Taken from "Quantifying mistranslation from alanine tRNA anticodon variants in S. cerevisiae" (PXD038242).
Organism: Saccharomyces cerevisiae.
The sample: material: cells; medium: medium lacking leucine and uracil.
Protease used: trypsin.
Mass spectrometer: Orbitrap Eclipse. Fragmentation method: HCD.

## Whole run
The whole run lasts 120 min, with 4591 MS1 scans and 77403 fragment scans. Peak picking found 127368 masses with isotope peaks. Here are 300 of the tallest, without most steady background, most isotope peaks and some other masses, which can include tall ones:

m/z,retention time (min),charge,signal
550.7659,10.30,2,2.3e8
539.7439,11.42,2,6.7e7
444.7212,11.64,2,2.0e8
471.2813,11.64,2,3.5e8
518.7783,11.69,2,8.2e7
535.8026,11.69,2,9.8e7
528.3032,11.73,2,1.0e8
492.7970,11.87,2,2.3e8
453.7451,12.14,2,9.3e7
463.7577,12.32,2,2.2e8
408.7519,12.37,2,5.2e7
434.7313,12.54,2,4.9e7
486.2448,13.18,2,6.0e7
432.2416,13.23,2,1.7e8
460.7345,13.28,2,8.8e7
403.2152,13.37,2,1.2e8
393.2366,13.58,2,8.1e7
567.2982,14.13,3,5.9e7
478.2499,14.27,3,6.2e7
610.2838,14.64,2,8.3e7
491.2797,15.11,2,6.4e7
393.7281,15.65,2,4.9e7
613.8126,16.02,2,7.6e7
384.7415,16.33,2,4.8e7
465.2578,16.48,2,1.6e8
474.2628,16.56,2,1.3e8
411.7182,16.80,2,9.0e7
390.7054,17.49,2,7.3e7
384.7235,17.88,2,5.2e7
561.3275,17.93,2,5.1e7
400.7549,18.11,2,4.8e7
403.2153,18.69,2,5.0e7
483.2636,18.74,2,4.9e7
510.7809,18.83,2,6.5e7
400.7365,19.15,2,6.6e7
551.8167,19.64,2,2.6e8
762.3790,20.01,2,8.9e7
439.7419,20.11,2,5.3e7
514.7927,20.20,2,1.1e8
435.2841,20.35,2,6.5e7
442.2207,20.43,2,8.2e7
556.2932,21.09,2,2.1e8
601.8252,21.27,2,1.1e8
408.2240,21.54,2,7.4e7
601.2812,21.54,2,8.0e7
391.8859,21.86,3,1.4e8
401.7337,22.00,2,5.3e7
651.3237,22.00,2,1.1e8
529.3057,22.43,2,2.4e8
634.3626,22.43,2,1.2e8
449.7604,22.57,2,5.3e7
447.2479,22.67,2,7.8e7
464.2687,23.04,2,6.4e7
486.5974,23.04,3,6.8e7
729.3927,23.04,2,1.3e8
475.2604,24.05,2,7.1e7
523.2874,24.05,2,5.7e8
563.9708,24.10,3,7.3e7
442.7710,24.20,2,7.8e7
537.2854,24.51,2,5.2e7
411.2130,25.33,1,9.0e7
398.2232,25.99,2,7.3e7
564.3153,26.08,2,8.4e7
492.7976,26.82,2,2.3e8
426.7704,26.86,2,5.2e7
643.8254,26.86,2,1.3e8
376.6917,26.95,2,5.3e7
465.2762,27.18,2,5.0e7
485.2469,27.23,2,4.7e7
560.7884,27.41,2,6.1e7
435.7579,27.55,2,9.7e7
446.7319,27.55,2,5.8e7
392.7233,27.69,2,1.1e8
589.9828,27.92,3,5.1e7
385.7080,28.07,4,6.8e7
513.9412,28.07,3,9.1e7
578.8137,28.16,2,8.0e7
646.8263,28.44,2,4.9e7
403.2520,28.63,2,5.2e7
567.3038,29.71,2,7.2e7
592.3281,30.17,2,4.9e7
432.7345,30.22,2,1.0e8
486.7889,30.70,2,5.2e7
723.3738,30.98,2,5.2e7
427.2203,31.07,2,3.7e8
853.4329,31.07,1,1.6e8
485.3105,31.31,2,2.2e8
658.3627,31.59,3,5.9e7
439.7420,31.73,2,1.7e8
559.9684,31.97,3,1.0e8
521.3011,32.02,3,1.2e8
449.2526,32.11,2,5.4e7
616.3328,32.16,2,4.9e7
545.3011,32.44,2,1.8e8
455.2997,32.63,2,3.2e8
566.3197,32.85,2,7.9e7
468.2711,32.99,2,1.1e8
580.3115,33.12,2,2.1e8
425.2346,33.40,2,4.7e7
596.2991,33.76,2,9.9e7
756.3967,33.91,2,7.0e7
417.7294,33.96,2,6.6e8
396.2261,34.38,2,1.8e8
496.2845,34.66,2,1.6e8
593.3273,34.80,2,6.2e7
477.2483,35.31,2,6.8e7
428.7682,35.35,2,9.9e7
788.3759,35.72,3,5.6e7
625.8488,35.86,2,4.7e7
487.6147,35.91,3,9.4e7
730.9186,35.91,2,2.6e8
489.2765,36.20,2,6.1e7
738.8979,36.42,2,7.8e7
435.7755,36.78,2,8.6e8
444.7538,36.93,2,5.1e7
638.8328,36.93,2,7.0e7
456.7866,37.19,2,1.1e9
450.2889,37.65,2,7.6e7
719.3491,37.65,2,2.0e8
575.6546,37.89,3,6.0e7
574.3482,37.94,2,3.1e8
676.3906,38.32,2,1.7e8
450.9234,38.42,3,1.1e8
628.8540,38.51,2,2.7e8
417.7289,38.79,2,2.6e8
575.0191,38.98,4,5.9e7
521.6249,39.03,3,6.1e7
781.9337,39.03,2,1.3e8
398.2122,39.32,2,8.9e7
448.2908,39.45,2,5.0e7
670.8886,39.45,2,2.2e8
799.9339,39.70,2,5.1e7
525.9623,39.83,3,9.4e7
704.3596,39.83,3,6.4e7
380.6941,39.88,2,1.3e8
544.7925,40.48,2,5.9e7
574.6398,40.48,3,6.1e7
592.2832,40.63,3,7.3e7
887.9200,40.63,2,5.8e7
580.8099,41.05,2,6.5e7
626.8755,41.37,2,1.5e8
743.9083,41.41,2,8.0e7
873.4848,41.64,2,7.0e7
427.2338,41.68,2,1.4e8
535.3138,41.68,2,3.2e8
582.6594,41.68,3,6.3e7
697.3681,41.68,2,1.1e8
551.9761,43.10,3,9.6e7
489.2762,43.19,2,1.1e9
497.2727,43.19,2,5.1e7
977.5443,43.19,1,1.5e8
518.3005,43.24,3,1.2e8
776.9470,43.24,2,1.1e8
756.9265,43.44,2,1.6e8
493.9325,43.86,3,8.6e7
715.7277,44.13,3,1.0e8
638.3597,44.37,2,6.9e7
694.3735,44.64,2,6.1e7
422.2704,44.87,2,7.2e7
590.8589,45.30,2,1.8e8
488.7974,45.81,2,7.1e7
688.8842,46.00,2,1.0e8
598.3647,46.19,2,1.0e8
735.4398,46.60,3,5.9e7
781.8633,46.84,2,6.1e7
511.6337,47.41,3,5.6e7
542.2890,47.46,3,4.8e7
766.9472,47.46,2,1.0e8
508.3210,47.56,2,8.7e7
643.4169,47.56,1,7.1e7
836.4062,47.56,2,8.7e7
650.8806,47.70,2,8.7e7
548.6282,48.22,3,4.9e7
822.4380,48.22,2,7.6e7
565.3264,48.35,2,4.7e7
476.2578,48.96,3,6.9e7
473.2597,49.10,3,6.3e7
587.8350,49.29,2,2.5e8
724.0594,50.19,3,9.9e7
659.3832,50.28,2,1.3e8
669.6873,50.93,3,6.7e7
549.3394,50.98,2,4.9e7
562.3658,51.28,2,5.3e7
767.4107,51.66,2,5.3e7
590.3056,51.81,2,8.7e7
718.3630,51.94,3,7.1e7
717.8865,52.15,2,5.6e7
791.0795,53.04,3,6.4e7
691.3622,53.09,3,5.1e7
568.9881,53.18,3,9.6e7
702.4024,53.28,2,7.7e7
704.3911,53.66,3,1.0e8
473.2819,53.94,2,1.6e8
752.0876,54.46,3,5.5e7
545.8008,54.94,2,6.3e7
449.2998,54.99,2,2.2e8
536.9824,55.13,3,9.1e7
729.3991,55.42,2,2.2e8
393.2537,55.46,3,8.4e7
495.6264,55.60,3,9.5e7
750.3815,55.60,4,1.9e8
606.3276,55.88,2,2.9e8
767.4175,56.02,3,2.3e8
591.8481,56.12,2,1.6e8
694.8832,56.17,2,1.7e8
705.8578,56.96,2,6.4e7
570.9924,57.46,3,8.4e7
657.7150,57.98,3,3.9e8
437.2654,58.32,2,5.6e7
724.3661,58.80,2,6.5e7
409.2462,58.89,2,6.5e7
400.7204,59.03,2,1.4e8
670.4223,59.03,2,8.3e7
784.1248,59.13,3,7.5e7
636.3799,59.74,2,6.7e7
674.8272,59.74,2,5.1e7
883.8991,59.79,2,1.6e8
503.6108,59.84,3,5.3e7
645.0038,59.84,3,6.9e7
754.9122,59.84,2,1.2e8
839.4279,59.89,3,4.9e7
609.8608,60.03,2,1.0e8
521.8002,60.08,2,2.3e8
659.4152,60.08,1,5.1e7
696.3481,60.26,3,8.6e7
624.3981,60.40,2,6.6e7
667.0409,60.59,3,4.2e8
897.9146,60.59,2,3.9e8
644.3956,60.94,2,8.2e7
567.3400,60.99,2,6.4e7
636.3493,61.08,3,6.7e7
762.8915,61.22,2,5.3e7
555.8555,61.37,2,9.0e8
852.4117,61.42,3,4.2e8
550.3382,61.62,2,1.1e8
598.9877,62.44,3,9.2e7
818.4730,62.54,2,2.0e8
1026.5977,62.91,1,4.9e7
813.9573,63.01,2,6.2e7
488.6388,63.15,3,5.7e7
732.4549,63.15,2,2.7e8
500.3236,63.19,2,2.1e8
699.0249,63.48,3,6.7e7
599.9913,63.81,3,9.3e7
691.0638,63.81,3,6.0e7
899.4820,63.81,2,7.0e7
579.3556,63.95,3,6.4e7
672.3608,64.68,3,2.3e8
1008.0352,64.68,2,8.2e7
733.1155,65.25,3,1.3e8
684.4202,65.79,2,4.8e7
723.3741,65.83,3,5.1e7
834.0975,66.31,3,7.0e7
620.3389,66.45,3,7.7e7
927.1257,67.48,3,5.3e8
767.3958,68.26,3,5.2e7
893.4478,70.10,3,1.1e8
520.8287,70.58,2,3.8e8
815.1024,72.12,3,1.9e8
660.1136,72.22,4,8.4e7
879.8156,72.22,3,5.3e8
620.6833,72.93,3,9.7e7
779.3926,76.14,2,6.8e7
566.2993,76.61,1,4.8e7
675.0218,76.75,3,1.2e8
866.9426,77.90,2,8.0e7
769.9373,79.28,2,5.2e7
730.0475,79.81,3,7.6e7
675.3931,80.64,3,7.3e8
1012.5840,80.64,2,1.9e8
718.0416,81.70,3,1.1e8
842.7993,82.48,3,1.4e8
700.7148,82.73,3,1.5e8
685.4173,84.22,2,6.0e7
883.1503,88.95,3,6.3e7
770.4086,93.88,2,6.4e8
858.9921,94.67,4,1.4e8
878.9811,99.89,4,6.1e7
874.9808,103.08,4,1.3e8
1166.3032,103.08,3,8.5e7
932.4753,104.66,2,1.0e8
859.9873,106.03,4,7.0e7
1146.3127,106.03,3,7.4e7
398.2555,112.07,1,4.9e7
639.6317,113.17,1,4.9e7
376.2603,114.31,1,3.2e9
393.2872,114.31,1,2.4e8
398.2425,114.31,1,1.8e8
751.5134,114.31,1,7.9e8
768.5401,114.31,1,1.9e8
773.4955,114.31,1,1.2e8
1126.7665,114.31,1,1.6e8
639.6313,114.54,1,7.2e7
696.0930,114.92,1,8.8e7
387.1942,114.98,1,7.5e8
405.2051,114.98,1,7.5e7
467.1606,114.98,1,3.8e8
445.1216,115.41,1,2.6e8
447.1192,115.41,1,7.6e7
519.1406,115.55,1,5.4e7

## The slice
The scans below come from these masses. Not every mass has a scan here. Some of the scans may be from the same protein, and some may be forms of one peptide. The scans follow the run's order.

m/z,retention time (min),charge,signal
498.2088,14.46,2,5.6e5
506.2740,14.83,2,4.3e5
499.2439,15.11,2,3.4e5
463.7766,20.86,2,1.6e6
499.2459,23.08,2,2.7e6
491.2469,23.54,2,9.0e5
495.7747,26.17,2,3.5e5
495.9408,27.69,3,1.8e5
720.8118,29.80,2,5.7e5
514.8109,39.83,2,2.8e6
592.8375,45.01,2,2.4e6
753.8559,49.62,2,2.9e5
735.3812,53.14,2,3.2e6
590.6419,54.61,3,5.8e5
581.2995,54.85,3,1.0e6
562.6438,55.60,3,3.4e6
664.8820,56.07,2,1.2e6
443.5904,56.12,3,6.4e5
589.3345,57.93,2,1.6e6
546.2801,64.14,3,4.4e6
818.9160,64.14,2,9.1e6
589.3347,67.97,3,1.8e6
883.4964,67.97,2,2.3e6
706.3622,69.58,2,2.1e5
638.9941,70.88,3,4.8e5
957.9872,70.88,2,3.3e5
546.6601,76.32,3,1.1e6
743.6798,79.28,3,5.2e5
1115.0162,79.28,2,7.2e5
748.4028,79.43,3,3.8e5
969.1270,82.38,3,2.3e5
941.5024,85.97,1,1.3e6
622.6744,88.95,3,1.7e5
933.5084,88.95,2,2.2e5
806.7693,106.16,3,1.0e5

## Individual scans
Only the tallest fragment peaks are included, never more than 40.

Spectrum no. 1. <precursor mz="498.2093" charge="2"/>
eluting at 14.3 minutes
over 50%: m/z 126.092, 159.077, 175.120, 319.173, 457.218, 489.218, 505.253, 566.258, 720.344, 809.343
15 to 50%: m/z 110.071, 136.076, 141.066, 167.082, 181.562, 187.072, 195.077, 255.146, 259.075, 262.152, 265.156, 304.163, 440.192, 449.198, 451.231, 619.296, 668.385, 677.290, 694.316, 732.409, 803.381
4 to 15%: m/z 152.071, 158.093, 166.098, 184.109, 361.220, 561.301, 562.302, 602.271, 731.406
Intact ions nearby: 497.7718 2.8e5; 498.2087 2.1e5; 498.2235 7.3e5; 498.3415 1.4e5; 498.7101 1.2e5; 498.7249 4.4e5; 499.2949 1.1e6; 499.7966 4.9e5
Best candidate: GEDQDFER
ID confidence: 0.99
Also possible: none close
Protein: Protein SEY1 (SEY1, Q99287)
Fragment matches: 809.343 y(6); 175.120 y(1); 566.258 y(4); 159.077 a(2); 451.231 y(3); 694.316 y(5); 187.072 b(2); 677.290 y(5)-NH3; 304.163 y(2); 158.093 y(1)-NH3
Probable co-eluting peptide: QM(+15.99)TNWGSR (2+), giving 262.152 y(2); 319.173 y(3); 505.253 y(4); 619.296 y(5); 720.344 y(6)

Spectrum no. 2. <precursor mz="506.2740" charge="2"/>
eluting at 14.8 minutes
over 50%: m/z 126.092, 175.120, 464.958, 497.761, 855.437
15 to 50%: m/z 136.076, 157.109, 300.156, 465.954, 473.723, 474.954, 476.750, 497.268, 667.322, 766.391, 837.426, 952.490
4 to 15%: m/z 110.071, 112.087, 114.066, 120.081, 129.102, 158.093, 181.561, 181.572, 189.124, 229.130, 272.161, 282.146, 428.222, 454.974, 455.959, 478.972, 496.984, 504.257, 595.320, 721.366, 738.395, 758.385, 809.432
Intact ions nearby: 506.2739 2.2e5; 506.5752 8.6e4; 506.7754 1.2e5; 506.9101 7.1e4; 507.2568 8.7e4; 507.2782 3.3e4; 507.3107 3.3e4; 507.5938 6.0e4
Best candidate: RPYSYVAR
ID confidence: 0.99
Also possible: none close
Protein: Methylenetetrahydrofolate reductase 2 (MET13, P53128)
Fragment matches: 497.761 parent-NH3 2+; 855.437 y(7); 175.120 y(1); 497.268 parent-H2O 2+; 157.109 y(1)-H2O; 837.426 b(7); 766.391 b(6); 667.322 b(5); 136.076 immonium Y; 809.432 a(7); 595.320 y(5); 158.093 y(1)-NH3; 758.385 y(6); 229.130 y(2)-NH3; 428.222 y(7) 2+; 738.395 a(6); 112.087 immonium R-NH3; 504.257 b(4)

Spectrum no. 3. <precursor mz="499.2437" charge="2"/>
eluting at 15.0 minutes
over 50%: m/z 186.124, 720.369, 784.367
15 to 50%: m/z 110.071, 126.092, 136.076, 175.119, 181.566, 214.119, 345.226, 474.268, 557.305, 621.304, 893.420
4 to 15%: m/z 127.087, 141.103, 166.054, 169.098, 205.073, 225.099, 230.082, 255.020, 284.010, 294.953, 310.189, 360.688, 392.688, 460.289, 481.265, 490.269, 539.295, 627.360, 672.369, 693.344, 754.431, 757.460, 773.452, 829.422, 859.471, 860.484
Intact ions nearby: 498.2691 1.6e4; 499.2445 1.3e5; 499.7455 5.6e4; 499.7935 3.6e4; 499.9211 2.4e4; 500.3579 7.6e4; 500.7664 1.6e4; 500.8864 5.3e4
Best candidate: NVYM(+15.99)EK(+42.01)R
ID confidence: 0.99
Also possible: none close
Protein: Protein SEY1 (SEY1, Q99287)
Fragment matches: 186.124 a(2); 720.369 y(5)-CH4SO; 784.367 y(5); 621.304 y(4); 175.119 y(1); 136.076 immonium Y; 126.092 immonium K(ac)-NH3; 557.305 y(4)-CH4SO; 474.268 y(3); 214.119 b(2); 345.226 y(2); 392.688 y(5) 2+; 360.688 y(5)-CH4SO 2+

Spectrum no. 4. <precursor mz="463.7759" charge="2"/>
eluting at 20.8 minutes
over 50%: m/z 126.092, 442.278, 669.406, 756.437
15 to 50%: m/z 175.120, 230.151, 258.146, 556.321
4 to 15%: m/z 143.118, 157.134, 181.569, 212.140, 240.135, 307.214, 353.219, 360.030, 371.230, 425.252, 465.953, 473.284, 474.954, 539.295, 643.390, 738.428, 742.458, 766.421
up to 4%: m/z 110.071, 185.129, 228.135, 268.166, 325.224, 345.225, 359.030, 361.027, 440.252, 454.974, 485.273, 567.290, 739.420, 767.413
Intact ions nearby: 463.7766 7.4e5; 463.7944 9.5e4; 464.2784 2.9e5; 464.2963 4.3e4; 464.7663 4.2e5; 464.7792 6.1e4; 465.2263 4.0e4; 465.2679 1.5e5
Best candidate: K(+42.01)SLNPK(+42.01)R
ID confidence: 0.90
Also possible: none close
Protein: Methylenetetrahydrofolate reductase 2 (MET13, P53128)
Fragment matches: 126.092 immonium K(ac)-NH3; 756.437 y(6); 669.406 y(5); 442.278 y(3); 556.321 y(4); 230.151 a(2); 258.146 b(2); 175.120 y(1); 425.252 y(3)-NH3; 240.135 b(2)-H2O; 353.219 b(3)-H2O; 371.230 b(3); 143.118 a(1); 539.295 y(4)-NH3; 738.428 y(6)-H2O; 268.166 PK(+42.01) internal; 485.273 b(4); 345.225 y(2); 228.135 LN internal

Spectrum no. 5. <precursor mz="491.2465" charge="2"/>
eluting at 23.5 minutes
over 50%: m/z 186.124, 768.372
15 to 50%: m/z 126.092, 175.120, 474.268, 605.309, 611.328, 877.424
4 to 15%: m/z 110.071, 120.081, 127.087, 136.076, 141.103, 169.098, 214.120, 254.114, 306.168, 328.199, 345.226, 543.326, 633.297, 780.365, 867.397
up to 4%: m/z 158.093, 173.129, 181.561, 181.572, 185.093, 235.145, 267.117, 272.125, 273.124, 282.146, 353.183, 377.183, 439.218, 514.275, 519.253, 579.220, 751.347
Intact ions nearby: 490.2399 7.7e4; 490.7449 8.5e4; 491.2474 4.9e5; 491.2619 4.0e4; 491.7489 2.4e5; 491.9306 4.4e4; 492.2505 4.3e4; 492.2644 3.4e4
Compared with scan 3, this peptide measures about 15.99 Da lighter. Shared peaks include scan 3's b(2), y(1), y(2) and y(3). Shifted by that mass: that scan's y(4) to 605.309, y(5) to 768.372.
Best candidate: NVYMEK(+42.01)R
ID confidence: 0.99
Also possible: none close
Protein: Protein SEY1 (SEY1, Q99287)
Fragment matches: 768.372 y(5); 186.124 a(2); 605.309 y(4); 175.120 y(1); 126.092 immonium K(ac)-NH3; 474.268 y(3); 345.226 y(2); 214.120 b(2); 136.076 immonium Y; 328.199 y(2)-NH3; 751.347 y(5)-NH3; 377.183 b(3); 158.093 y(1)-NH3

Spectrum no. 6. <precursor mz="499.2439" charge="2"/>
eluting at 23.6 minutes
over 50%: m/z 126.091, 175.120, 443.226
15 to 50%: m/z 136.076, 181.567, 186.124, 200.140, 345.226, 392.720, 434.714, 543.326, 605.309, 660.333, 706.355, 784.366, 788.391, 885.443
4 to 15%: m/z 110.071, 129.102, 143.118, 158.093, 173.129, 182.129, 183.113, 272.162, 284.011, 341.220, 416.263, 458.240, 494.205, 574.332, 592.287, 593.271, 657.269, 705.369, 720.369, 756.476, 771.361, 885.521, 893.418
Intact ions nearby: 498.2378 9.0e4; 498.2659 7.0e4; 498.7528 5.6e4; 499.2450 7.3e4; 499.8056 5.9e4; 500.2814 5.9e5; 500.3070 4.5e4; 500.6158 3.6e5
The same precursor as scan 3, but 9 min later. Shared peaks include scan 3's y(1), y(2) and y(5).
Best candidate: NVYM(+15.99)EK(+42.01)R
ID confidence: 0.95
Also possible: none close
Protein: Protein SEY1 (SEY1, Q99287)
Fragment matches: 126.091 immonium K(ac)-NH3; 175.120 y(1); 186.124 a(2); 784.366 y(5); 136.076 immonium Y; 345.226 y(2); 720.369 y(5)-CH4SO; 143.118 immonium K(ac); 158.093 y(1)-NH3

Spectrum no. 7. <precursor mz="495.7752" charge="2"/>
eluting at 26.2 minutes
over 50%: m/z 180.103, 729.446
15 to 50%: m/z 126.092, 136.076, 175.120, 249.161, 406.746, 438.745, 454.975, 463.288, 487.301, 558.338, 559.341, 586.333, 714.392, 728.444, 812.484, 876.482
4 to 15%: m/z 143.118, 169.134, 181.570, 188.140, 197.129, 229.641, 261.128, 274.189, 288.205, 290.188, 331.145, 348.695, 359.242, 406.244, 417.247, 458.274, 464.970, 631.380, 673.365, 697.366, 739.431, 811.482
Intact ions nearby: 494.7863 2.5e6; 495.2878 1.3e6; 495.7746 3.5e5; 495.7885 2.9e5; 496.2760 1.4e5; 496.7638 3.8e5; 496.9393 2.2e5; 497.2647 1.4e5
Best candidate: YLQGAPSVR
ID confidence: 0.99
Also possible: none close
Protein: Probable histone deacetylase HOS2 (HOS2, P53096)
Fragment matches: 714.392 y(7); 586.333 y(6); 175.120 y(1); 136.076 immonium Y; 249.161 a(2); 458.274 y(4); 348.695 y(7)-H2O 2+; 697.366 y(7)-NH3; 274.189 y(2); 229.641 y(4) 2+

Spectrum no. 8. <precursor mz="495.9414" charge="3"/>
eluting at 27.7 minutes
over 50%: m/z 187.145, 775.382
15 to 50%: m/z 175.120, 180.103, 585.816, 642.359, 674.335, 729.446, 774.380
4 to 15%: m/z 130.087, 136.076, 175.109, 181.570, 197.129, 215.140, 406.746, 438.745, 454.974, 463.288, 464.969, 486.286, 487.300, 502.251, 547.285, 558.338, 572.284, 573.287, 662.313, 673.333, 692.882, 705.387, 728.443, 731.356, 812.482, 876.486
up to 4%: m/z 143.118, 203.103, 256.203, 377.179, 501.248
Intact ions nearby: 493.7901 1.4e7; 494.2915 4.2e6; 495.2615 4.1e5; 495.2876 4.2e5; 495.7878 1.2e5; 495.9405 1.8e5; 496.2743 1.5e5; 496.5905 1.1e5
Best candidate: TTISK(+42.01)LENRPER
ID confidence: 0.90
Also possible: none close
Protein: Pre-mRNA-splicing factor 18 (PRP18, P33411)
Fragment matches: 585.816 y(9) 2+; 642.359 y(10) 2+; 175.120 y(1); 175.109 a(2); 692.882 y(11) 2+; 203.103 b(2); 143.118 immonium K(ac)

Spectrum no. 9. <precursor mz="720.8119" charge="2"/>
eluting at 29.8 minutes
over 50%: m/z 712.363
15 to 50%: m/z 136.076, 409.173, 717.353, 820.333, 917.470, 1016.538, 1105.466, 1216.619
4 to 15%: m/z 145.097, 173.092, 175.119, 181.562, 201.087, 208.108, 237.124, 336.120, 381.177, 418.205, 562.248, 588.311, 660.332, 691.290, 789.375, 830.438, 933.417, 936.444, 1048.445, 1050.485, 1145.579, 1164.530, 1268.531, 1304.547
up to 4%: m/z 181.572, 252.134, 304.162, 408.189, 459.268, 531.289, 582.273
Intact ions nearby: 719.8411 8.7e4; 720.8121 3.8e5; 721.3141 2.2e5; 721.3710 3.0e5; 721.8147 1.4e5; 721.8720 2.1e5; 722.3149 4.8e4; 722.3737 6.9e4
Best candidate: M(+15.99)ENNFEEINER
ID confidence: 0.90
Also possible: none close
Protein: ER-retained PMA1-suppressing protein 1 (EPS1, P40557)
Fragment matches: 175.119 y(1); 789.375 y(6); 936.444 y(7); 1164.530 y(9); 1050.485 y(8); 660.332 y(5); 418.205 y(3); 531.289 y(4); 304.162 y(2)
Probable co-eluting peptide: ATYGDLEEEEER (2+), giving 173.092 b(2); 562.248 y(4); 691.290 y(5); 820.333 y(6); 933.417 y(7); 1048.445 y(8); 1105.466 y(9); 1268.531 y(10)

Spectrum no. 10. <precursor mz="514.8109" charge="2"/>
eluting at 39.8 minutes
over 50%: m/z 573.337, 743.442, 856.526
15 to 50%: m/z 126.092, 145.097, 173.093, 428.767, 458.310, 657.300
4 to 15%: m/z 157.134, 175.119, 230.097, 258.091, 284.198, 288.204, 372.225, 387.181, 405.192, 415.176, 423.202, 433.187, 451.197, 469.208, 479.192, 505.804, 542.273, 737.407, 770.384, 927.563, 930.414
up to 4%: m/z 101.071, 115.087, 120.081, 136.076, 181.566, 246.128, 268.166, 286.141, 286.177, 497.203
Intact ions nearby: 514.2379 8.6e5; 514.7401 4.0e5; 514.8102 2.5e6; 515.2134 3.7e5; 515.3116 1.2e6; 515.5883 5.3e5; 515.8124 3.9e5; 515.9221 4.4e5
Best candidate: TAIK(+42.01)DK(+42.01)LR
ID confidence: 0.90
Also possible: none close
Protein: Protein SEY1 (SEY1, Q99287)
Fragment matches: 743.442 y(5); 573.337 y(4); 856.526 y(6); 145.097 a(2); 173.093 b(2); 428.767 y(6) 2+; 126.092 immonium K(ac)-NH3; 458.310 y(3); 175.119 y(1); 372.225 y(5) 2+; 927.563 y(7); 284.198 IK(+42.01) internal; 288.204 y(2); 505.804 parent-H2O 2+; 286.177 b(3); 286.141 K(+42.01)D internal; 268.166 b(3)-H2O

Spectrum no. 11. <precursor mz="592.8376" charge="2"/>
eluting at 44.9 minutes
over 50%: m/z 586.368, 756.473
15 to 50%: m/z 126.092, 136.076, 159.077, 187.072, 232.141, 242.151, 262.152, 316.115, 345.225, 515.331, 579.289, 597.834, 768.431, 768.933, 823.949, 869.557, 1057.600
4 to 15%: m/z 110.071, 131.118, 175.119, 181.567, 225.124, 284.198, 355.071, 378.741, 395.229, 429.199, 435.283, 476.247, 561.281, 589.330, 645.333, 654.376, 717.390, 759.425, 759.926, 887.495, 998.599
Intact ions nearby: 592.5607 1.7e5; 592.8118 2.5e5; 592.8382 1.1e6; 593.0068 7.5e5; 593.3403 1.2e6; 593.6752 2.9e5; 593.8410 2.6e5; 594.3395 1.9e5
Best candidate: DAELK(+42.01)AK(+42.01)IGR
ID confidence: 0.90
Also possible: none close
Protein: Protein SEY1 (SEY1, Q99287)
Fragment matches: 586.368 y(5); 756.473 y(6); 316.115 b(3); 869.557 y(7); 126.092 immonium K(ac)-NH3; 187.072 b(2); 515.331 y(4); 159.077 a(2); 232.141 y(2); 345.225 y(3); 242.151 K(+42.01)A internal; 175.119 y(1); 998.599 y(8); 284.198 LK(+42.01) internal; 378.741 y(6) 2+; 429.199 b(4); 435.283 y(7) 2+

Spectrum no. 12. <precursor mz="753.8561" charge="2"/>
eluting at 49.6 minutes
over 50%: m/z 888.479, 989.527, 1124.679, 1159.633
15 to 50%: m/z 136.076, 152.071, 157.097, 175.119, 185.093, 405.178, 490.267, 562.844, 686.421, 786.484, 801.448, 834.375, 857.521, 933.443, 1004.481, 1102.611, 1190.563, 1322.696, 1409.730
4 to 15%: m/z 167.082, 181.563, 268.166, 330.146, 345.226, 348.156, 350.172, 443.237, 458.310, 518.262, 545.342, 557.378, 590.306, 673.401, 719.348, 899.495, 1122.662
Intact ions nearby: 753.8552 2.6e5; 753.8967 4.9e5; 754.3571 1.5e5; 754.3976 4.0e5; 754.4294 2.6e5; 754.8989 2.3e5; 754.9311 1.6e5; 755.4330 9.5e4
Best candidate: TSQWAVDEFPNGR
ID confidence: 0.99
Also possible: none close
Protein: Methylenetetrahydrofolate reductase 2 (MET13, P53128)
Fragment matches: 1004.481 y(9); 834.375 y(7); 933.443 y(8); 1190.563 y(10); 175.119 y(1); 443.237 y(4); 590.306 y(5); 719.348 y(6)

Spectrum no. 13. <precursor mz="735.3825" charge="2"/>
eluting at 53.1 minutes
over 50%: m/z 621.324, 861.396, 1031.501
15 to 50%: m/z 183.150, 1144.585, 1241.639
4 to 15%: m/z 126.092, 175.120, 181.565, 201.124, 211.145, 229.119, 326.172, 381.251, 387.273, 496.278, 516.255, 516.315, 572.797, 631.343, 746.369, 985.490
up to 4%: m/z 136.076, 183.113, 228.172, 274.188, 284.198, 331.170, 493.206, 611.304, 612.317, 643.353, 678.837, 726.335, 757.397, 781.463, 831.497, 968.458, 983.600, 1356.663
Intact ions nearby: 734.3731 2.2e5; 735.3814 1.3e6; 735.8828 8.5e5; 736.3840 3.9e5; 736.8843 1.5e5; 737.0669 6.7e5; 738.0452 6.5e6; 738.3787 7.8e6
Best candidate: LDPIK(+42.01)DDDELVR
ID confidence: 0.99
Also possible: none close
Protein: Methylenetetrahydrofolate reductase 2 (MET13, P53128)
Fragment matches: 621.324 y(10) 2+; 1031.501 y(8); 861.396 y(7); 183.150 PI-CO internal; 1144.585 y(9); 1241.639 y(10); 746.369 y(6); 381.251 PIK(+42.01) internal; 126.092 immonium K(ac)-NH3; 175.120 y(1); 211.145 PI internal; 516.315 y(4); 572.797 y(9) 2+; 631.343 y(5); 326.172 b(3); 516.255 y(8) 2+; 496.278 DPIK(+42.01) internal; 201.124 a(2); 229.119 b(2); 387.273 y(3); 678.837 y(11) 2+; 726.335 PIK(+42.01)DDD internal; 274.188 y(2); 612.317 y(10)-H2O 2+; 284.198 IK(+42.01) internal; 611.304 PIK(+42.01)DD internal; 1356.663 y(11)

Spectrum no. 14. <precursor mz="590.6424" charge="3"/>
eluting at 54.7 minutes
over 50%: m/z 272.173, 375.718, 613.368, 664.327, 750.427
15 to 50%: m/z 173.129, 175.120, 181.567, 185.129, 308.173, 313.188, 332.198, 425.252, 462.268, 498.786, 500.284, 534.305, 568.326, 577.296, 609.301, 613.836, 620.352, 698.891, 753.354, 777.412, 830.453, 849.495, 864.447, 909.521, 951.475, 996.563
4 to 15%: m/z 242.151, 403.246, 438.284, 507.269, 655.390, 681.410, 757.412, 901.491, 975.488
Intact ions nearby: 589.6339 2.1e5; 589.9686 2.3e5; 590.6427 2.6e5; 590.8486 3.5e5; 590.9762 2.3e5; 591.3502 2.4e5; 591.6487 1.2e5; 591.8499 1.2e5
Best candidate: DHVGVTPLSSLSDSVTR
ID confidence: 0.99
Also possible: none close
Protein: Protein SEY1 (SEY1, Q99287)
Fragment matches: 664.327 y(6); 609.301 b(6); 951.475 y(9); 864.447 y(8); 175.120 y(1); 577.296 y(5); 462.268 y(4); 777.412 y(7); 975.488 b(10)-H2O

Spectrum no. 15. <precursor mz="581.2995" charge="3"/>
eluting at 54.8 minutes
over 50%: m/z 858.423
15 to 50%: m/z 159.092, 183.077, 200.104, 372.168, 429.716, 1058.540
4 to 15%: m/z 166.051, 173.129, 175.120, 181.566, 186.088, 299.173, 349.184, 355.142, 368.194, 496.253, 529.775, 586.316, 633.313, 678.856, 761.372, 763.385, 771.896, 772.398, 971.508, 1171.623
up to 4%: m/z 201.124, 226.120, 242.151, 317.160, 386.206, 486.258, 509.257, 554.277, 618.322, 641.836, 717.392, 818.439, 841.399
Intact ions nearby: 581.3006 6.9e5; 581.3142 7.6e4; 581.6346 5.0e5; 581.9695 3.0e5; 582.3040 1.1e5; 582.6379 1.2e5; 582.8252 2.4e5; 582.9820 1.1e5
Best candidate: AQWGQISIPQHFSSR
ID confidence: 0.99
Also possible: none close
Protein: Methylenetetrahydrofolate reductase 2 (MET13, P53128)
Fragment matches: 858.423 y(7); 429.716 y(7) 2+; 1058.540 y(9); 200.104 b(2); 159.092 immonium W; 372.168 QWG internal; 183.077 b(2)-NH3; 633.313 y(5); 1171.623 y(10); 971.508 y(8); 496.253 y(4); 186.088 GQ internal; 678.856 y(12) 2+; 772.398 y(13) 2+ M+1; 586.316 y(10) 2+; 771.896 y(13) 2+; 349.184 y(3); 761.372 y(6); 763.385 y(13)-NH3 2+; 299.173 GQI internal; 173.129 IS-CO internal; 175.120 y(1); 529.775 y(9) 2+; 486.258 y(8) 2+; 641.836 y(11)-NH3 2+; 841.399 y(7)-NH3; 317.160 y(5) 2+; 386.206 GQIS internal; 242.151 QI internal; 201.124 IS internal; 226.120 PQ internal

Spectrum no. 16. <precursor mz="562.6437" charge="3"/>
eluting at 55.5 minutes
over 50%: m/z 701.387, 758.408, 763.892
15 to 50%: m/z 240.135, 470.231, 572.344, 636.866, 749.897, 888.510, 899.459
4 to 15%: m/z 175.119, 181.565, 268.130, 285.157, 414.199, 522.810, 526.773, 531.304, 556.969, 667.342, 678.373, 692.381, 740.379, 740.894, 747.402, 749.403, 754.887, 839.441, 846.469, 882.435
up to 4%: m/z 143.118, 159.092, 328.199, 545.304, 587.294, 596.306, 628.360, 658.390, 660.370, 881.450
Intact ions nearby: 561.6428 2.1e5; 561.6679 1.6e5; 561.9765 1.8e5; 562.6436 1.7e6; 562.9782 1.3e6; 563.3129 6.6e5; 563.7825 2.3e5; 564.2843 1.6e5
Best candidate: K(+42.01)NEEVRPIFWK(+42.01)R
ID confidence: 0.90
Also possible: none close
Protein: Methylenetetrahydrofolate reductase 2 (MET13, P53128)
Fragment matches: 758.408 y(11) 2+; 701.387 y(10) 2+; 572.344 y(8) 2+; 636.866 y(9) 2+; 749.897 y(11)-NH3 2+; 888.510 y(6); 747.402 b(11)-H2O 2+; 175.119 y(1); 692.381 y(10)-H2O 2+; 285.157 b(2); 522.810 y(7) 2+; 678.373 y(4); 749.403 y(11)-H2O 2+; 268.130 b(2)-NH3; 414.199 b(3); 531.304 y(3); 556.969 parent-NH3 3+; 159.092 immonium W; 328.199 y(2)-NH3; 143.118 a(1)

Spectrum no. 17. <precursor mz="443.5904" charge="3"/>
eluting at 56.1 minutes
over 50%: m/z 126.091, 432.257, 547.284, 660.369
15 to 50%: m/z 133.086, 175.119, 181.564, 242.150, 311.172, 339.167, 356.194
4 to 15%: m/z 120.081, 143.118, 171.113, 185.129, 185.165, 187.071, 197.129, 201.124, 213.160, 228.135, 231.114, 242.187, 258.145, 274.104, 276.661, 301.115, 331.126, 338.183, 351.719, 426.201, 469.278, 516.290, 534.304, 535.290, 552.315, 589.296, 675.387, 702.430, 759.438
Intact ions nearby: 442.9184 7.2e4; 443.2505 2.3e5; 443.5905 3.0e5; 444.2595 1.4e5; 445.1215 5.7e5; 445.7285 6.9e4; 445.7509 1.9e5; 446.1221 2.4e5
Best candidate: QINITVLDSK(+42.01)R
ID confidence: 0.99
Also possible: none close
Protein: Protein SEY1 (SEY1, Q99287)
Fragment matches: 547.284 y(4); 126.091 immonium K(ac)-NH3; 660.369 y(5); 432.257 y(3); 175.119 y(1); 356.194 b(3); 242.150 b(2); 339.167 b(3)-NH3; 759.438 y(6); 143.118 immonium K(ac); 552.315 b(5)-H2O; 201.124 TV internal; 258.145 SK(+42.01) internal; 213.160 VL internal; 469.278 b(4); 228.135 IN internal; 185.165 VL-CO internal; 338.183 b(3)-H2O

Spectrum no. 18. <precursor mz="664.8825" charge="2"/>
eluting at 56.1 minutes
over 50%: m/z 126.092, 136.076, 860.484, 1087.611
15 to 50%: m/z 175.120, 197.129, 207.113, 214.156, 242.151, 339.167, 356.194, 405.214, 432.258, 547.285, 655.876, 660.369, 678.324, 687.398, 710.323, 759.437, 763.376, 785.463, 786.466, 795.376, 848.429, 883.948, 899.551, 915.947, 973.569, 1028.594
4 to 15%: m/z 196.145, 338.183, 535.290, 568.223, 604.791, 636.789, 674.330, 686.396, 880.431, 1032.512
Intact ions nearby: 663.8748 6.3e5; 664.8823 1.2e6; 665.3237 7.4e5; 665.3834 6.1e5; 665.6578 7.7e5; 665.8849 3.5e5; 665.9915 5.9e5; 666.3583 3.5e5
The same neutral mass as scan 17, in a different charge state and at about the same time. The peaks in common include that scan's b(2), b(3), y(1), y(3), y(4), y(5) and y(6).
Best candidate: QINITVLDSK(+42.01)R
ID confidence: 0.99
Also possible: none close
Protein: Protein SEY1 (SEY1, Q99287)
Fragment matches: 860.484 y(7); 126.092 immonium K(ac)-NH3; 1087.611 y(9); 660.369 y(5); 214.156 a(2); 759.437 y(6); 175.120 y(1); 655.876 parent-H2O 2+; 339.167 b(3)-NH3; 432.258 y(3); 973.569 y(8); 242.151 b(2); 356.194 b(3); 547.285 y(4); 338.183 b(3)-H2O

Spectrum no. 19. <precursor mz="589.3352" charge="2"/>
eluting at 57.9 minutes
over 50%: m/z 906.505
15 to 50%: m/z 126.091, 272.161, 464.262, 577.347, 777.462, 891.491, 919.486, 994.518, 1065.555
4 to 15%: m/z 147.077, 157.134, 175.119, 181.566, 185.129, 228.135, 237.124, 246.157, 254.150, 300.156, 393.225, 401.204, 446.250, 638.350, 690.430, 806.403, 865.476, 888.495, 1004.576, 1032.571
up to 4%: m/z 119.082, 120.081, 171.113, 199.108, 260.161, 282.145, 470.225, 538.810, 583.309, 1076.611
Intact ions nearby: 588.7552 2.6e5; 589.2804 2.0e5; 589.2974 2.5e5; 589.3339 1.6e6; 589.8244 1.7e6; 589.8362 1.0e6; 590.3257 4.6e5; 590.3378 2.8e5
Best candidate: TK(+42.01)ESLIAFAR
ID confidence: 0.99
Also possible: none close
Protein: ER-retained PMA1-suppressing protein 1 (EPS1, P40557)
Fragment matches: 906.505 y(8); 126.091 immonium K(ac)-NH3; 777.462 y(7); 272.161 b(2); 577.347 y(5); 464.262 y(4); 401.204 b(3); 690.430 y(6); 175.119 y(1); 888.495 y(8)-H2O; 185.129 IA internal; 157.134 IA-CO internal; 393.225 y(3); 300.156 K(+42.01)E internal; 446.250 y(4)-H2O; 246.157 y(2); 254.150 b(2)-H2O; 470.225 b(4)-H2O; 1076.611 y(9); 120.081 immonium F; 583.309 b(5)-H2O; 282.145 K(+42.01)E-H2O internal; 538.810 y(9) 2+

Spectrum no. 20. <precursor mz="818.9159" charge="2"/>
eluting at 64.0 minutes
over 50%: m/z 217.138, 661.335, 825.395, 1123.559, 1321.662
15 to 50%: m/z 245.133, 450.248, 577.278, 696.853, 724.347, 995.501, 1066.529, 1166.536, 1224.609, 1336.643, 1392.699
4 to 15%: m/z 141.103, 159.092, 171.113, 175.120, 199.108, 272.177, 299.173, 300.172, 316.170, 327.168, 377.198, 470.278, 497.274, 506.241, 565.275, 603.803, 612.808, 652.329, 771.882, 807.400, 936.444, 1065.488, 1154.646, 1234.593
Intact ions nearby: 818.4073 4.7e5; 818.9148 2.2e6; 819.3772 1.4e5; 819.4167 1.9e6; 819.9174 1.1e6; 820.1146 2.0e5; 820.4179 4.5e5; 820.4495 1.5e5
Best candidate: LWK(+42.01)TEEEIDGAFR picked at isotope +1
ID confidence: 0.90
Also possible: none close
Protein: Protein SEY1 (SEY1, Q99287)
Fragment matches: 661.335 y(6)-NH3; 1166.536 y(10); 1336.643 y(11); 450.248 y(4); 1065.488 y(9); 175.120 y(1); 936.444 y(8); 272.177 a(2); 807.400 y(7); 470.278 b(3); 300.172 b(2); 565.275 y(5); 159.092 immonium W

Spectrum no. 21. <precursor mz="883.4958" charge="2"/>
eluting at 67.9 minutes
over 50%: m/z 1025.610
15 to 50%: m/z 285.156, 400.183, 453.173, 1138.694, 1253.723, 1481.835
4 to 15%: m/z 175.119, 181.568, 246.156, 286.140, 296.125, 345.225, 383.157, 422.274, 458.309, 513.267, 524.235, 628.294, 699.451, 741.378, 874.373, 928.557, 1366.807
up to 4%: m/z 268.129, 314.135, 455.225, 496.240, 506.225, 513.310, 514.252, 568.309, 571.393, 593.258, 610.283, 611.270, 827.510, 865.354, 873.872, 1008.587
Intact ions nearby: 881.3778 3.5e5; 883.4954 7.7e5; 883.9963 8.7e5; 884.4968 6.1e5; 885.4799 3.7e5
Best candidate: NK(+42.01)DLDLPTQQILVAR
ID confidence: 0.98
Also possible: none close
Protein: Protein SEY1 (SEY1, Q99287)
Fragment matches: 1025.610 y(9); 1138.694 y(10); 285.156 b(2); 1253.723 y(11); 1481.835 y(13); 400.183 b(3); 628.294 b(5); 1366.807 y(12); 246.156 y(2); 458.309 y(4); 345.225 y(3); 513.267 b(4); 286.140 K(+42.01)D internal; 175.119 y(1); 928.557 y(8); 741.378 b(6); 383.157 b(3)-NH3; 699.451 y(6); 268.129 b(2)-NH3; 571.393 y(5); 455.225 PTQQ internal; 827.510 y(7); 514.252 K(+42.01)DLD internal; 1008.587 y(9)-NH3; 568.309 PTQQI internal; 610.283 b(5)-H2O; 611.270 b(5)-NH3; 513.310 y(9) 2+; 496.240 b(4)-NH3

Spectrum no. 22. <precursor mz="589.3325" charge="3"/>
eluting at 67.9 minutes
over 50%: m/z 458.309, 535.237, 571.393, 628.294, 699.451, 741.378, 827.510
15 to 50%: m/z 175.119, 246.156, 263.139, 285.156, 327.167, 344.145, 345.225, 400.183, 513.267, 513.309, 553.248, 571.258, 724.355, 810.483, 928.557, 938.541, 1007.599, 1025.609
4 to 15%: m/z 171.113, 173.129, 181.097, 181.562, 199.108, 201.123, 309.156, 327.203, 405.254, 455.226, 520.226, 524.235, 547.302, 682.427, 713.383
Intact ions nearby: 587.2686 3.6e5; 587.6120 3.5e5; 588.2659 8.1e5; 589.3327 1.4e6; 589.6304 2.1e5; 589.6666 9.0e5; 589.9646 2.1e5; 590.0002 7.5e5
Same neutral mass as scan 21, at another charge and at about the same time. Shared peaks include scan 21's y(3), y(4), y(5), y(6), y(7), y(8), y(9) and y(9) 2+.
Best candidate: NK(+42.01)DLDLPTQQILVAR
ID confidence: 0.95
Also possible: none close
Protein: Protein SEY1 (SEY1, Q99287)
Fragment matches: 458.309 y(4); 699.451 y(6); 571.393 y(5); 741.378 b(6); 628.294 b(5); 827.510 y(7); 285.156 b(2); 345.225 y(3); 928.557 y(8); 1007.599 y(9)-H2O; 246.156 y(2); 400.183 b(3); 175.119 y(1); 810.483 y(7)-NH3; 344.145 DLD internal; 724.355 b(6)-NH3; 513.309 y(9) 2+; 1025.609 y(9); 513.267 b(4); 327.167 PTQ internal; 455.226 PTQQ internal; 309.156 PTQ-H2O internal; 171.113 VA internal; 199.108 PT internal; 181.097 PT-H2O internal; 713.383 a(6); 682.427 y(6)-NH3

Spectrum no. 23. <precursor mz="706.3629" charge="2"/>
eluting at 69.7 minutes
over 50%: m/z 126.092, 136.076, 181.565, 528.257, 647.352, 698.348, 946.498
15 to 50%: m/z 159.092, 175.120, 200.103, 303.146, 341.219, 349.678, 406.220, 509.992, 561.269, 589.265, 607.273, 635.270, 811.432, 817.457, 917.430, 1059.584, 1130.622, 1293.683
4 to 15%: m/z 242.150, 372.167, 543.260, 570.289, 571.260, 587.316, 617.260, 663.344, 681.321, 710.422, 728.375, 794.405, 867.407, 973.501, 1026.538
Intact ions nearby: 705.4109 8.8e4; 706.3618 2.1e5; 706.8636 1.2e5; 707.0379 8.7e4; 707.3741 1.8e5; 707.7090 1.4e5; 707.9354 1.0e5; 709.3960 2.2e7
Compared with scan 15, this peptide measures about 330.17 Da lighter. Recurring here: that scan's b(2). Shifted by that mass: that scan's y(5) to 303.146 (y(2) here), y(7) to 528.257 (y(4) here), y(9) to 728.375 (y(6) here).
Best candidate: AQWGQISIPQHF
ID confidence: 0.99
Also possible: none close
Protein: Methylenetetrahydrofolate reductase 2 (MET13, P53128)
Fragment matches: 528.257 y(4); 303.146 y(2); 200.103 b(2); 159.092 immonium W; 1026.538 y(9); 571.260 b(5); 728.375 y(6)

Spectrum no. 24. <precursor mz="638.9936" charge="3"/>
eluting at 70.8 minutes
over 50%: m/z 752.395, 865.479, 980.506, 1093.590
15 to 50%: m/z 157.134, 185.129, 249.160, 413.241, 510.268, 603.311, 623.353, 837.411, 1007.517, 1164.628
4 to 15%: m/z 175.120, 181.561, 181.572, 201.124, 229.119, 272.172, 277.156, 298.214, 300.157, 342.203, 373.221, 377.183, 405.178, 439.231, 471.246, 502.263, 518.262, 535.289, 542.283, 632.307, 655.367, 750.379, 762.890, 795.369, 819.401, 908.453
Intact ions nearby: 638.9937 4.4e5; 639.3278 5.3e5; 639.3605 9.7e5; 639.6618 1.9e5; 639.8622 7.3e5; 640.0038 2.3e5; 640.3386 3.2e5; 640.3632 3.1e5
Best candidate: LYNPSGYIK(+42.01)SFTETPR
ID confidence: 0.99
Also possible: none close
Protein: ER-retained PMA1-suppressing protein 1 (EPS1, P40557)
Fragment matches: 837.411 y(7); 603.311 y(5); 1007.517 y(8); 249.160 a(2); 750.379 y(6); 502.263 y(4); 175.120 y(1); 277.156 b(2); 795.369 b(7); 373.221 y(3); 819.401 y(7)-H2O; 405.178 PSGY internal; 518.262 PSGYI internal; 762.890 y(13) 2+; 272.172 y(2); 632.307 b(6); 908.453 b(8)
Probable co-eluting peptide: LALDLEIATYR (2+), giving 185.129 b(2); 298.214 b(3); 413.241 b(4); 439.231 y(3); 510.268 y(4); 623.353 y(5); 655.367 b(6); 752.395 y(6); 865.479 y(7); 980.506 y(8); 1093.590 y(9); 1164.628 y(10)

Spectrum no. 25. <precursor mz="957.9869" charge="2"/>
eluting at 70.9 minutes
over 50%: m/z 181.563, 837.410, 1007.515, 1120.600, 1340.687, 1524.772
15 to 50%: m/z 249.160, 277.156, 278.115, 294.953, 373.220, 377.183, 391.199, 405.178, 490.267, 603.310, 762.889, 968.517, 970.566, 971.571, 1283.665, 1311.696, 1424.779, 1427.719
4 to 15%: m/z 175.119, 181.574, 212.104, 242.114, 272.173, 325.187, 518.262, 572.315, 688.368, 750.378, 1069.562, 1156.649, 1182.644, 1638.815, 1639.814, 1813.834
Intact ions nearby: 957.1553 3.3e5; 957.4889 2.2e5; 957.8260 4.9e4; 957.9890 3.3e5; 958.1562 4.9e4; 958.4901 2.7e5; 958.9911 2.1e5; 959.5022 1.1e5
The same neutral mass as scan 24, at another charge and at about the same time. Shared peaks include scan 24's y(1), y(2), y(3), y(5), y(6), y(7), y(8) and y(13) 2+.
Best candidate: LYNPSGYIK(+42.01)SFTETPR
ID confidence: 0.99
Also possible: none close
Protein: ER-retained PMA1-suppressing protein 1 (EPS1, P40557)
Fragment matches: 1524.772 y(13); 1007.515 y(8); 837.410 y(7); 1120.600 y(9); 1340.687 y(11); 249.160 a(2); 762.889 y(13) 2+; 1427.719 y(12); 278.115 YN internal; 277.156 b(2); 1283.665 y(10); 391.199 b(3); 373.220 y(3); 603.310 y(5); 405.178 PSGY internal; 750.378 y(6); 272.173 y(2); 1639.814 y(14) M+1; 175.119 y(1); 212.104 NP internal; 1638.815 y(14); 688.368 PSGYIK(+42.01) internal; 242.114 PSG internal; 518.262 PSGYI internal

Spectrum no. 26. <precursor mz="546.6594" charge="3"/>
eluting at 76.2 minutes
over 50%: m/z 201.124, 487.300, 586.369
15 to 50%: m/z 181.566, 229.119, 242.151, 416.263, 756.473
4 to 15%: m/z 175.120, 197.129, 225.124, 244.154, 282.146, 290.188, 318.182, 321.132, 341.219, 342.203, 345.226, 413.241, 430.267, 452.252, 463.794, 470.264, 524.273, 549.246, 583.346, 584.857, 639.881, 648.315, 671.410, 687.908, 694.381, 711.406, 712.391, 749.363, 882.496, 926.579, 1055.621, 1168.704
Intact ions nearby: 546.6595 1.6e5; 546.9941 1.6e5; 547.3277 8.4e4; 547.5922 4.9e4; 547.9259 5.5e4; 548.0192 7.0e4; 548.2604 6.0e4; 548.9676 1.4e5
Best candidate: no confident match

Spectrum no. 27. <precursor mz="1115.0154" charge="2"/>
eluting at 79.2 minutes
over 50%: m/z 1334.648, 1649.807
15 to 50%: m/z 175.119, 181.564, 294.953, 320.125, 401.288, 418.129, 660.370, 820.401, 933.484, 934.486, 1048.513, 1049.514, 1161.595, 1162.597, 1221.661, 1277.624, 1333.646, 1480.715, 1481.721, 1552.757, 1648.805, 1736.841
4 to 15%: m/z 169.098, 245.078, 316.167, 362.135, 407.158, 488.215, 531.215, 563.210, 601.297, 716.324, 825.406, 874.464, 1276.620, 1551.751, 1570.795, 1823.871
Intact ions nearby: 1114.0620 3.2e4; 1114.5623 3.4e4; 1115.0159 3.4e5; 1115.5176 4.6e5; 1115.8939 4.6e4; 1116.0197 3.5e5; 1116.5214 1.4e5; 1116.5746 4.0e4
Best candidate: FGDSSSPAFGDLDLC(+57.02)GSDLIR
ID confidence: 0.99
Also possible: none close
Protein: Methylenetetrahydrofolate reductase 2 (MET13, P53128)
Fragment matches: 934.486 y(8) M+1; 1333.646 y(12); 933.484 y(8); 1648.805 y(15); 401.288 y(3); 175.119 y(1); 320.125 b(3); 1161.595 y(10); 1049.514 y(9) M+1; 820.401 y(7); 1480.715 y(13); 660.370 y(6); 1048.513 y(9); 601.297 PAFGDL internal; 1551.751 y(14); 488.215 PAFGD internal; 316.167 PAF internal; 1276.620 y(11); 407.158 b(4); 563.210 b(6)-H2O

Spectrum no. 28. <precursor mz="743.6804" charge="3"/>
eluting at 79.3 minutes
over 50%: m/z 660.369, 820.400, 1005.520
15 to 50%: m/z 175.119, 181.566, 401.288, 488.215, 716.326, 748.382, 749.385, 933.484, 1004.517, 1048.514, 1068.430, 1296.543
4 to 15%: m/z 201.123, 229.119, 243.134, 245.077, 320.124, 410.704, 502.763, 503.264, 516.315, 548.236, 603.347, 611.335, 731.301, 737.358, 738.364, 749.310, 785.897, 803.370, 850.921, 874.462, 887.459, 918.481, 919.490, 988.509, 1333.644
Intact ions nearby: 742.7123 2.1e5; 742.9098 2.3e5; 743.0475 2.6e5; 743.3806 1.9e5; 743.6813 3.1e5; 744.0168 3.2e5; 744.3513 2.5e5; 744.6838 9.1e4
The same neutral mass as scan 27, in a different charge state and at about the same time. Recurring here: scan 27's b(3), y(1), y(3), y(6), y(7), y(8), y(9) and y(12).
Best candidate: FGDSSSPAFGDLDLC(+57.02)GSDLIR
ID confidence: 0.99
Also possible: none close
Protein: Methylenetetrahydrofolate reductase 2 (MET13, P53128)
Fragment matches: 820.400 y(7); 660.369 y(6); 1048.514 y(9); 933.484 y(8); 175.119 y(1); 1296.543 b(13); 401.288 y(3); 488.215 PAFGD internal; 1068.430 b(11); 320.124 b(3); 603.347 y(5); 749.310 b(8); 410.704 y(7) 2+; 201.123 DL-CO internal; 731.301 b(8)-H2O; 803.370 y(7)-NH3; 229.119 DL internal; 1333.644 y(12); 516.315 y(4)

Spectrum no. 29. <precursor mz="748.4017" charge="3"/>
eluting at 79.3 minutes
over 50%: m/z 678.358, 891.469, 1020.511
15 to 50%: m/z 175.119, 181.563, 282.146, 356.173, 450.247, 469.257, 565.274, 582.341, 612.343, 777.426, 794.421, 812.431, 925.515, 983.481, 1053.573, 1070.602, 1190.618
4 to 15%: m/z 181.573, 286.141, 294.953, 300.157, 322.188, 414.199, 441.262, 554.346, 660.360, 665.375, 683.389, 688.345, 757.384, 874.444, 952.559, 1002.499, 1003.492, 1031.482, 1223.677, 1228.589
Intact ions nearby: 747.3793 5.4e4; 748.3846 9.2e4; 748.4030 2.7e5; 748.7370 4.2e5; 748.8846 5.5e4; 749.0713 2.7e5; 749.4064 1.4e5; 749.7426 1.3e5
Best candidate: FAHILTELQK(+42.01)ENVLDQFR
ID confidence: 0.99
Also possible: none close
Protein: Protein SEY1 (SEY1, Q99287)
Fragment matches: 678.358 y(5); 891.469 y(7); 1020.511 y(8); 565.274 y(4); 812.431 b(7); 1190.618 y(9); 1053.573 b(9); 450.247 y(3); 925.515 b(8); 356.173 b(3); 469.257 b(4); 582.341 b(5); 777.426 y(6); 794.421 b(7)-H2O; 282.146 K(+42.01)E-H2O internal; 175.119 y(1); 612.343 b(10) 2+; 1003.492 y(8)-NH3; 300.157 K(+42.01)E internal; 683.389 b(6); 874.444 y(7)-NH3; 322.188 y(2); 1002.499 y(8)-H2O; 441.262 a(4); 414.199 K(+42.01)EN internal; 665.375 b(6)-H2O; 1223.677 b(10); 554.346 a(5)

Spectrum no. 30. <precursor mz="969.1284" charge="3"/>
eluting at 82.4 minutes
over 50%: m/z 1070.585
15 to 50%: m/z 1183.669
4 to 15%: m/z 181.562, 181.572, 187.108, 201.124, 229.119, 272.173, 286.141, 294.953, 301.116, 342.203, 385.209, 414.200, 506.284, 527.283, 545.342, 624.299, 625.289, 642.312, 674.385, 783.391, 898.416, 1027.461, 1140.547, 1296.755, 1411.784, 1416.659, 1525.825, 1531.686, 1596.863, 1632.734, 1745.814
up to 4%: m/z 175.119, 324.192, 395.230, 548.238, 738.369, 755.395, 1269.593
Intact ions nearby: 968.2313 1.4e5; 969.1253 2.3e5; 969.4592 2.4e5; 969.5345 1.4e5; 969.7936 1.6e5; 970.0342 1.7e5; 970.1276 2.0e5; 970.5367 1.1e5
Best candidate: DVK(+42.01)DIDDFK(+42.01)LTDFEIEDYNPHPR
ID confidence: 0.90
Also possible: none close
Protein: Thymidylate synthase (CDC21, P06785)
Fragment matches: 1632.734 y(13); 272.173 y(2); 506.284 y(4); 187.108 a(2); 783.391 y(6); 385.209 b(3); 1140.547 y(9); 1027.461 y(8); 1745.814 y(14); 1531.686 y(12); 1416.659 y(11); 898.416 y(7); 1269.593 y(10); 175.119 y(1); 548.238 DDFK(+42.01) internal

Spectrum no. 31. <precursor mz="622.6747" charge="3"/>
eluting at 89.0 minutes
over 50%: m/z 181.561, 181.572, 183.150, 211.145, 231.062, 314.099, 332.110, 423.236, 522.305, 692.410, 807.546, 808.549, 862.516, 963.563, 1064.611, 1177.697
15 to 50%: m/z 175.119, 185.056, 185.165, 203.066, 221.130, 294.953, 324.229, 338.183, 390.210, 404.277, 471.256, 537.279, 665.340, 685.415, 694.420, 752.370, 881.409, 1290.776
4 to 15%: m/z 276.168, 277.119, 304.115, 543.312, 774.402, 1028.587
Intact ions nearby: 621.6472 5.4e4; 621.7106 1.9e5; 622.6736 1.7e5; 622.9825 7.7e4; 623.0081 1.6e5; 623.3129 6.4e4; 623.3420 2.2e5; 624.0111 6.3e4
Best candidate: DDTFPLLTTK(+42.01)K(+42.01)VFTR
ID confidence: 0.90
Also possible: none close
Protein: Thymidylate synthase (CDC21, P06785)
Fragment matches: 1064.611 y(8); 692.410 y(5); 314.099 b(3)-H2O; 183.150 PL-CO internal; 1177.697 y(9); 211.145 PL internal; 332.110 b(3); 963.563 y(7); 522.305 y(4); 862.516 y(6); 231.062 b(2); 423.236 y(3); 203.066 a(2); 324.229 PLL internal; 694.420 y(11) 2+; 1290.776 y(10); 175.119 y(1); 685.415 y(11)-H2O 2+; 304.115 a(3); 276.168 y(2); 543.312 TTK(+42.01)K(+42.01) internal

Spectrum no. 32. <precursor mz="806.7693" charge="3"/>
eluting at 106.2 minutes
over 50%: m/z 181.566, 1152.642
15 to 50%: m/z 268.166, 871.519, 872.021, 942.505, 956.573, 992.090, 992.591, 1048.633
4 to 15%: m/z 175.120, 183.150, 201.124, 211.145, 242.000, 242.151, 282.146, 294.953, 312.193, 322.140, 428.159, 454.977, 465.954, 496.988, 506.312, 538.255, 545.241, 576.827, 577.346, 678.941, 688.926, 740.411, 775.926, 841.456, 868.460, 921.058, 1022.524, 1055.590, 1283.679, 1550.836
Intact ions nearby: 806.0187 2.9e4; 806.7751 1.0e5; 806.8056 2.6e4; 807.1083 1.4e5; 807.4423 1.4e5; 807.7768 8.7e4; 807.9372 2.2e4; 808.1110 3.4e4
Best candidate: AAGMDVPIIPGIMPITTYAAFLR
ID confidence: 0.99
Also possible: none close
Protein: Methylenetetrahydrofolate reductase 2 (MET13, P53128)
Fragment matches: 1152.642 y(10); 942.505 y(8); 268.166 IPG internal; 740.411 y(6); 841.456 y(7); 1550.836 y(14); 868.460 b(9); 545.241 b(6); 1283.679 y(11); 577.346 y(5); 775.926 y(14) 2+; 428.159 b(5)-H2O; 175.120 y(1); 1022.524 b(11); 1055.590 y(9); 312.193 PIT internal; 576.827 y(10) 2+; 506.312 y(4)

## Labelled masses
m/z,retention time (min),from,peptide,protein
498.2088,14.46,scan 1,GEDQDFER,SEY1
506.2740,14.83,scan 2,RPYSYVAR,MET13
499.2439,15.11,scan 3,NVYM(+15.99)EK(+42.01)R,SEY1
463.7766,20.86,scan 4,K(+42.01)SLNPK(+42.01)R,MET13
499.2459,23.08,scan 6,NVYM(+15.99)EK(+42.01)R,SEY1
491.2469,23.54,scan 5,NVYMEK(+42.01)R,SEY1
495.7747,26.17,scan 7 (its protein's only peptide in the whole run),YLQGAPSVR,HOS2 (rests on one peptide)
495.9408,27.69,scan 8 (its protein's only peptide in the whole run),TTISK(+42.01)LENRPER,PRP18 (rests on one peptide)
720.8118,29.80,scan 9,M(+15.99)ENNFEEINER,EPS1
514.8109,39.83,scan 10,TAIK(+42.01)DK(+42.01)LR,SEY1
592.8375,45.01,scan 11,DAELK(+42.01)AK(+42.01)IGR,SEY1
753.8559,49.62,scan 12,TSQWAVDEFPNGR,MET13
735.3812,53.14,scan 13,LDPIK(+42.01)DDDELVR,MET13
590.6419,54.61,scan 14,DHVGVTPLSSLSDSVTR,SEY1
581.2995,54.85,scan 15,AQWGQISIPQHFSSR,MET13
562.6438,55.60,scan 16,K(+42.01)NEEVRPIFWK(+42.01)R,MET13
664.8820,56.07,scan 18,QINITVLDSK(+42.01)R,SEY1
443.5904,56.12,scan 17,QINITVLDSK(+42.01)R,SEY1
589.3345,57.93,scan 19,TK(+42.01)ESLIAFAR,EPS1
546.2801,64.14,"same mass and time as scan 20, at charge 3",LWK(+42.01)TEEEIDGAFR picked at isotope +1,SEY1
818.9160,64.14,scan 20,LWK(+42.01)TEEEIDGAFR picked at isotope +1,SEY1
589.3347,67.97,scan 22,NK(+42.01)DLDLPTQQILVAR,SEY1
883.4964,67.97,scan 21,NK(+42.01)DLDLPTQQILVAR,SEY1
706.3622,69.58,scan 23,AQWGQISIPQHF,MET13
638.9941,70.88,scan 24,LYNPSGYIK(+42.01)SFTETPR,EPS1
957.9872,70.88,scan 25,LYNPSGYIK(+42.01)SFTETPR,EPS1
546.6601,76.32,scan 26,unknown,-
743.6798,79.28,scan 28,FGDSSSPAFGDLDLC(+57.02)GSDLIR,MET13
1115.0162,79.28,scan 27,FGDSSSPAFGDLDLC(+57.02)GSDLIR,MET13
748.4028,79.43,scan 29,FAHILTELQK(+42.01)ENVLDQFR,SEY1
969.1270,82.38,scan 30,DVK(+42.01)DIDDFK(+42.01)LTDFEIEDYNPHPR,CDC21
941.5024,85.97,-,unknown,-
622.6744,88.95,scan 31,DDTFPLLTTK(+42.01)K(+42.01)VFTR,CDC21
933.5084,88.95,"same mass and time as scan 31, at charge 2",DDTFPLLTTK(+42.01)K(+42.01)VFTR,CDC21
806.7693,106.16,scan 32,AAGMDVPIIPGIMPITTYAAFLR,MET13

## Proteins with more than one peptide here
- Scans 1, 3, 5, 6, 10, 11, 14, 17, 18, 20, 21, 22 and 29: 9 peptides of Protein SEY1 (SEY1, Q99287). These scans cover residues 113-120, 181-197, 286-300, 357-363, 458-467, 578-590, 644-661, 663-673 and 743-750 of its 776 residues.
- Scans 2, 4, 12, 13, 15, 16, 23, 27, 28 and 32: 9 peptides of Methylenetetrahydrofolate reductase 2 (MET13, P53128). These scans cover residues 206-228, 230-256 and 318-378 of its 600 residues.
- Scans 9, 19, 24 and 25: 3 peptides of ER-retained PMA1-suppressing protein 1 (EPS1, P40557). These scans cover residues 113-138 and 506-516 of its 701 residues.
- Scans 30 and 31: 2 peptides of Thymidylate synthase (CDC21, P06785). These scans cover residues 50-64 and 275-297 of its 304 residues.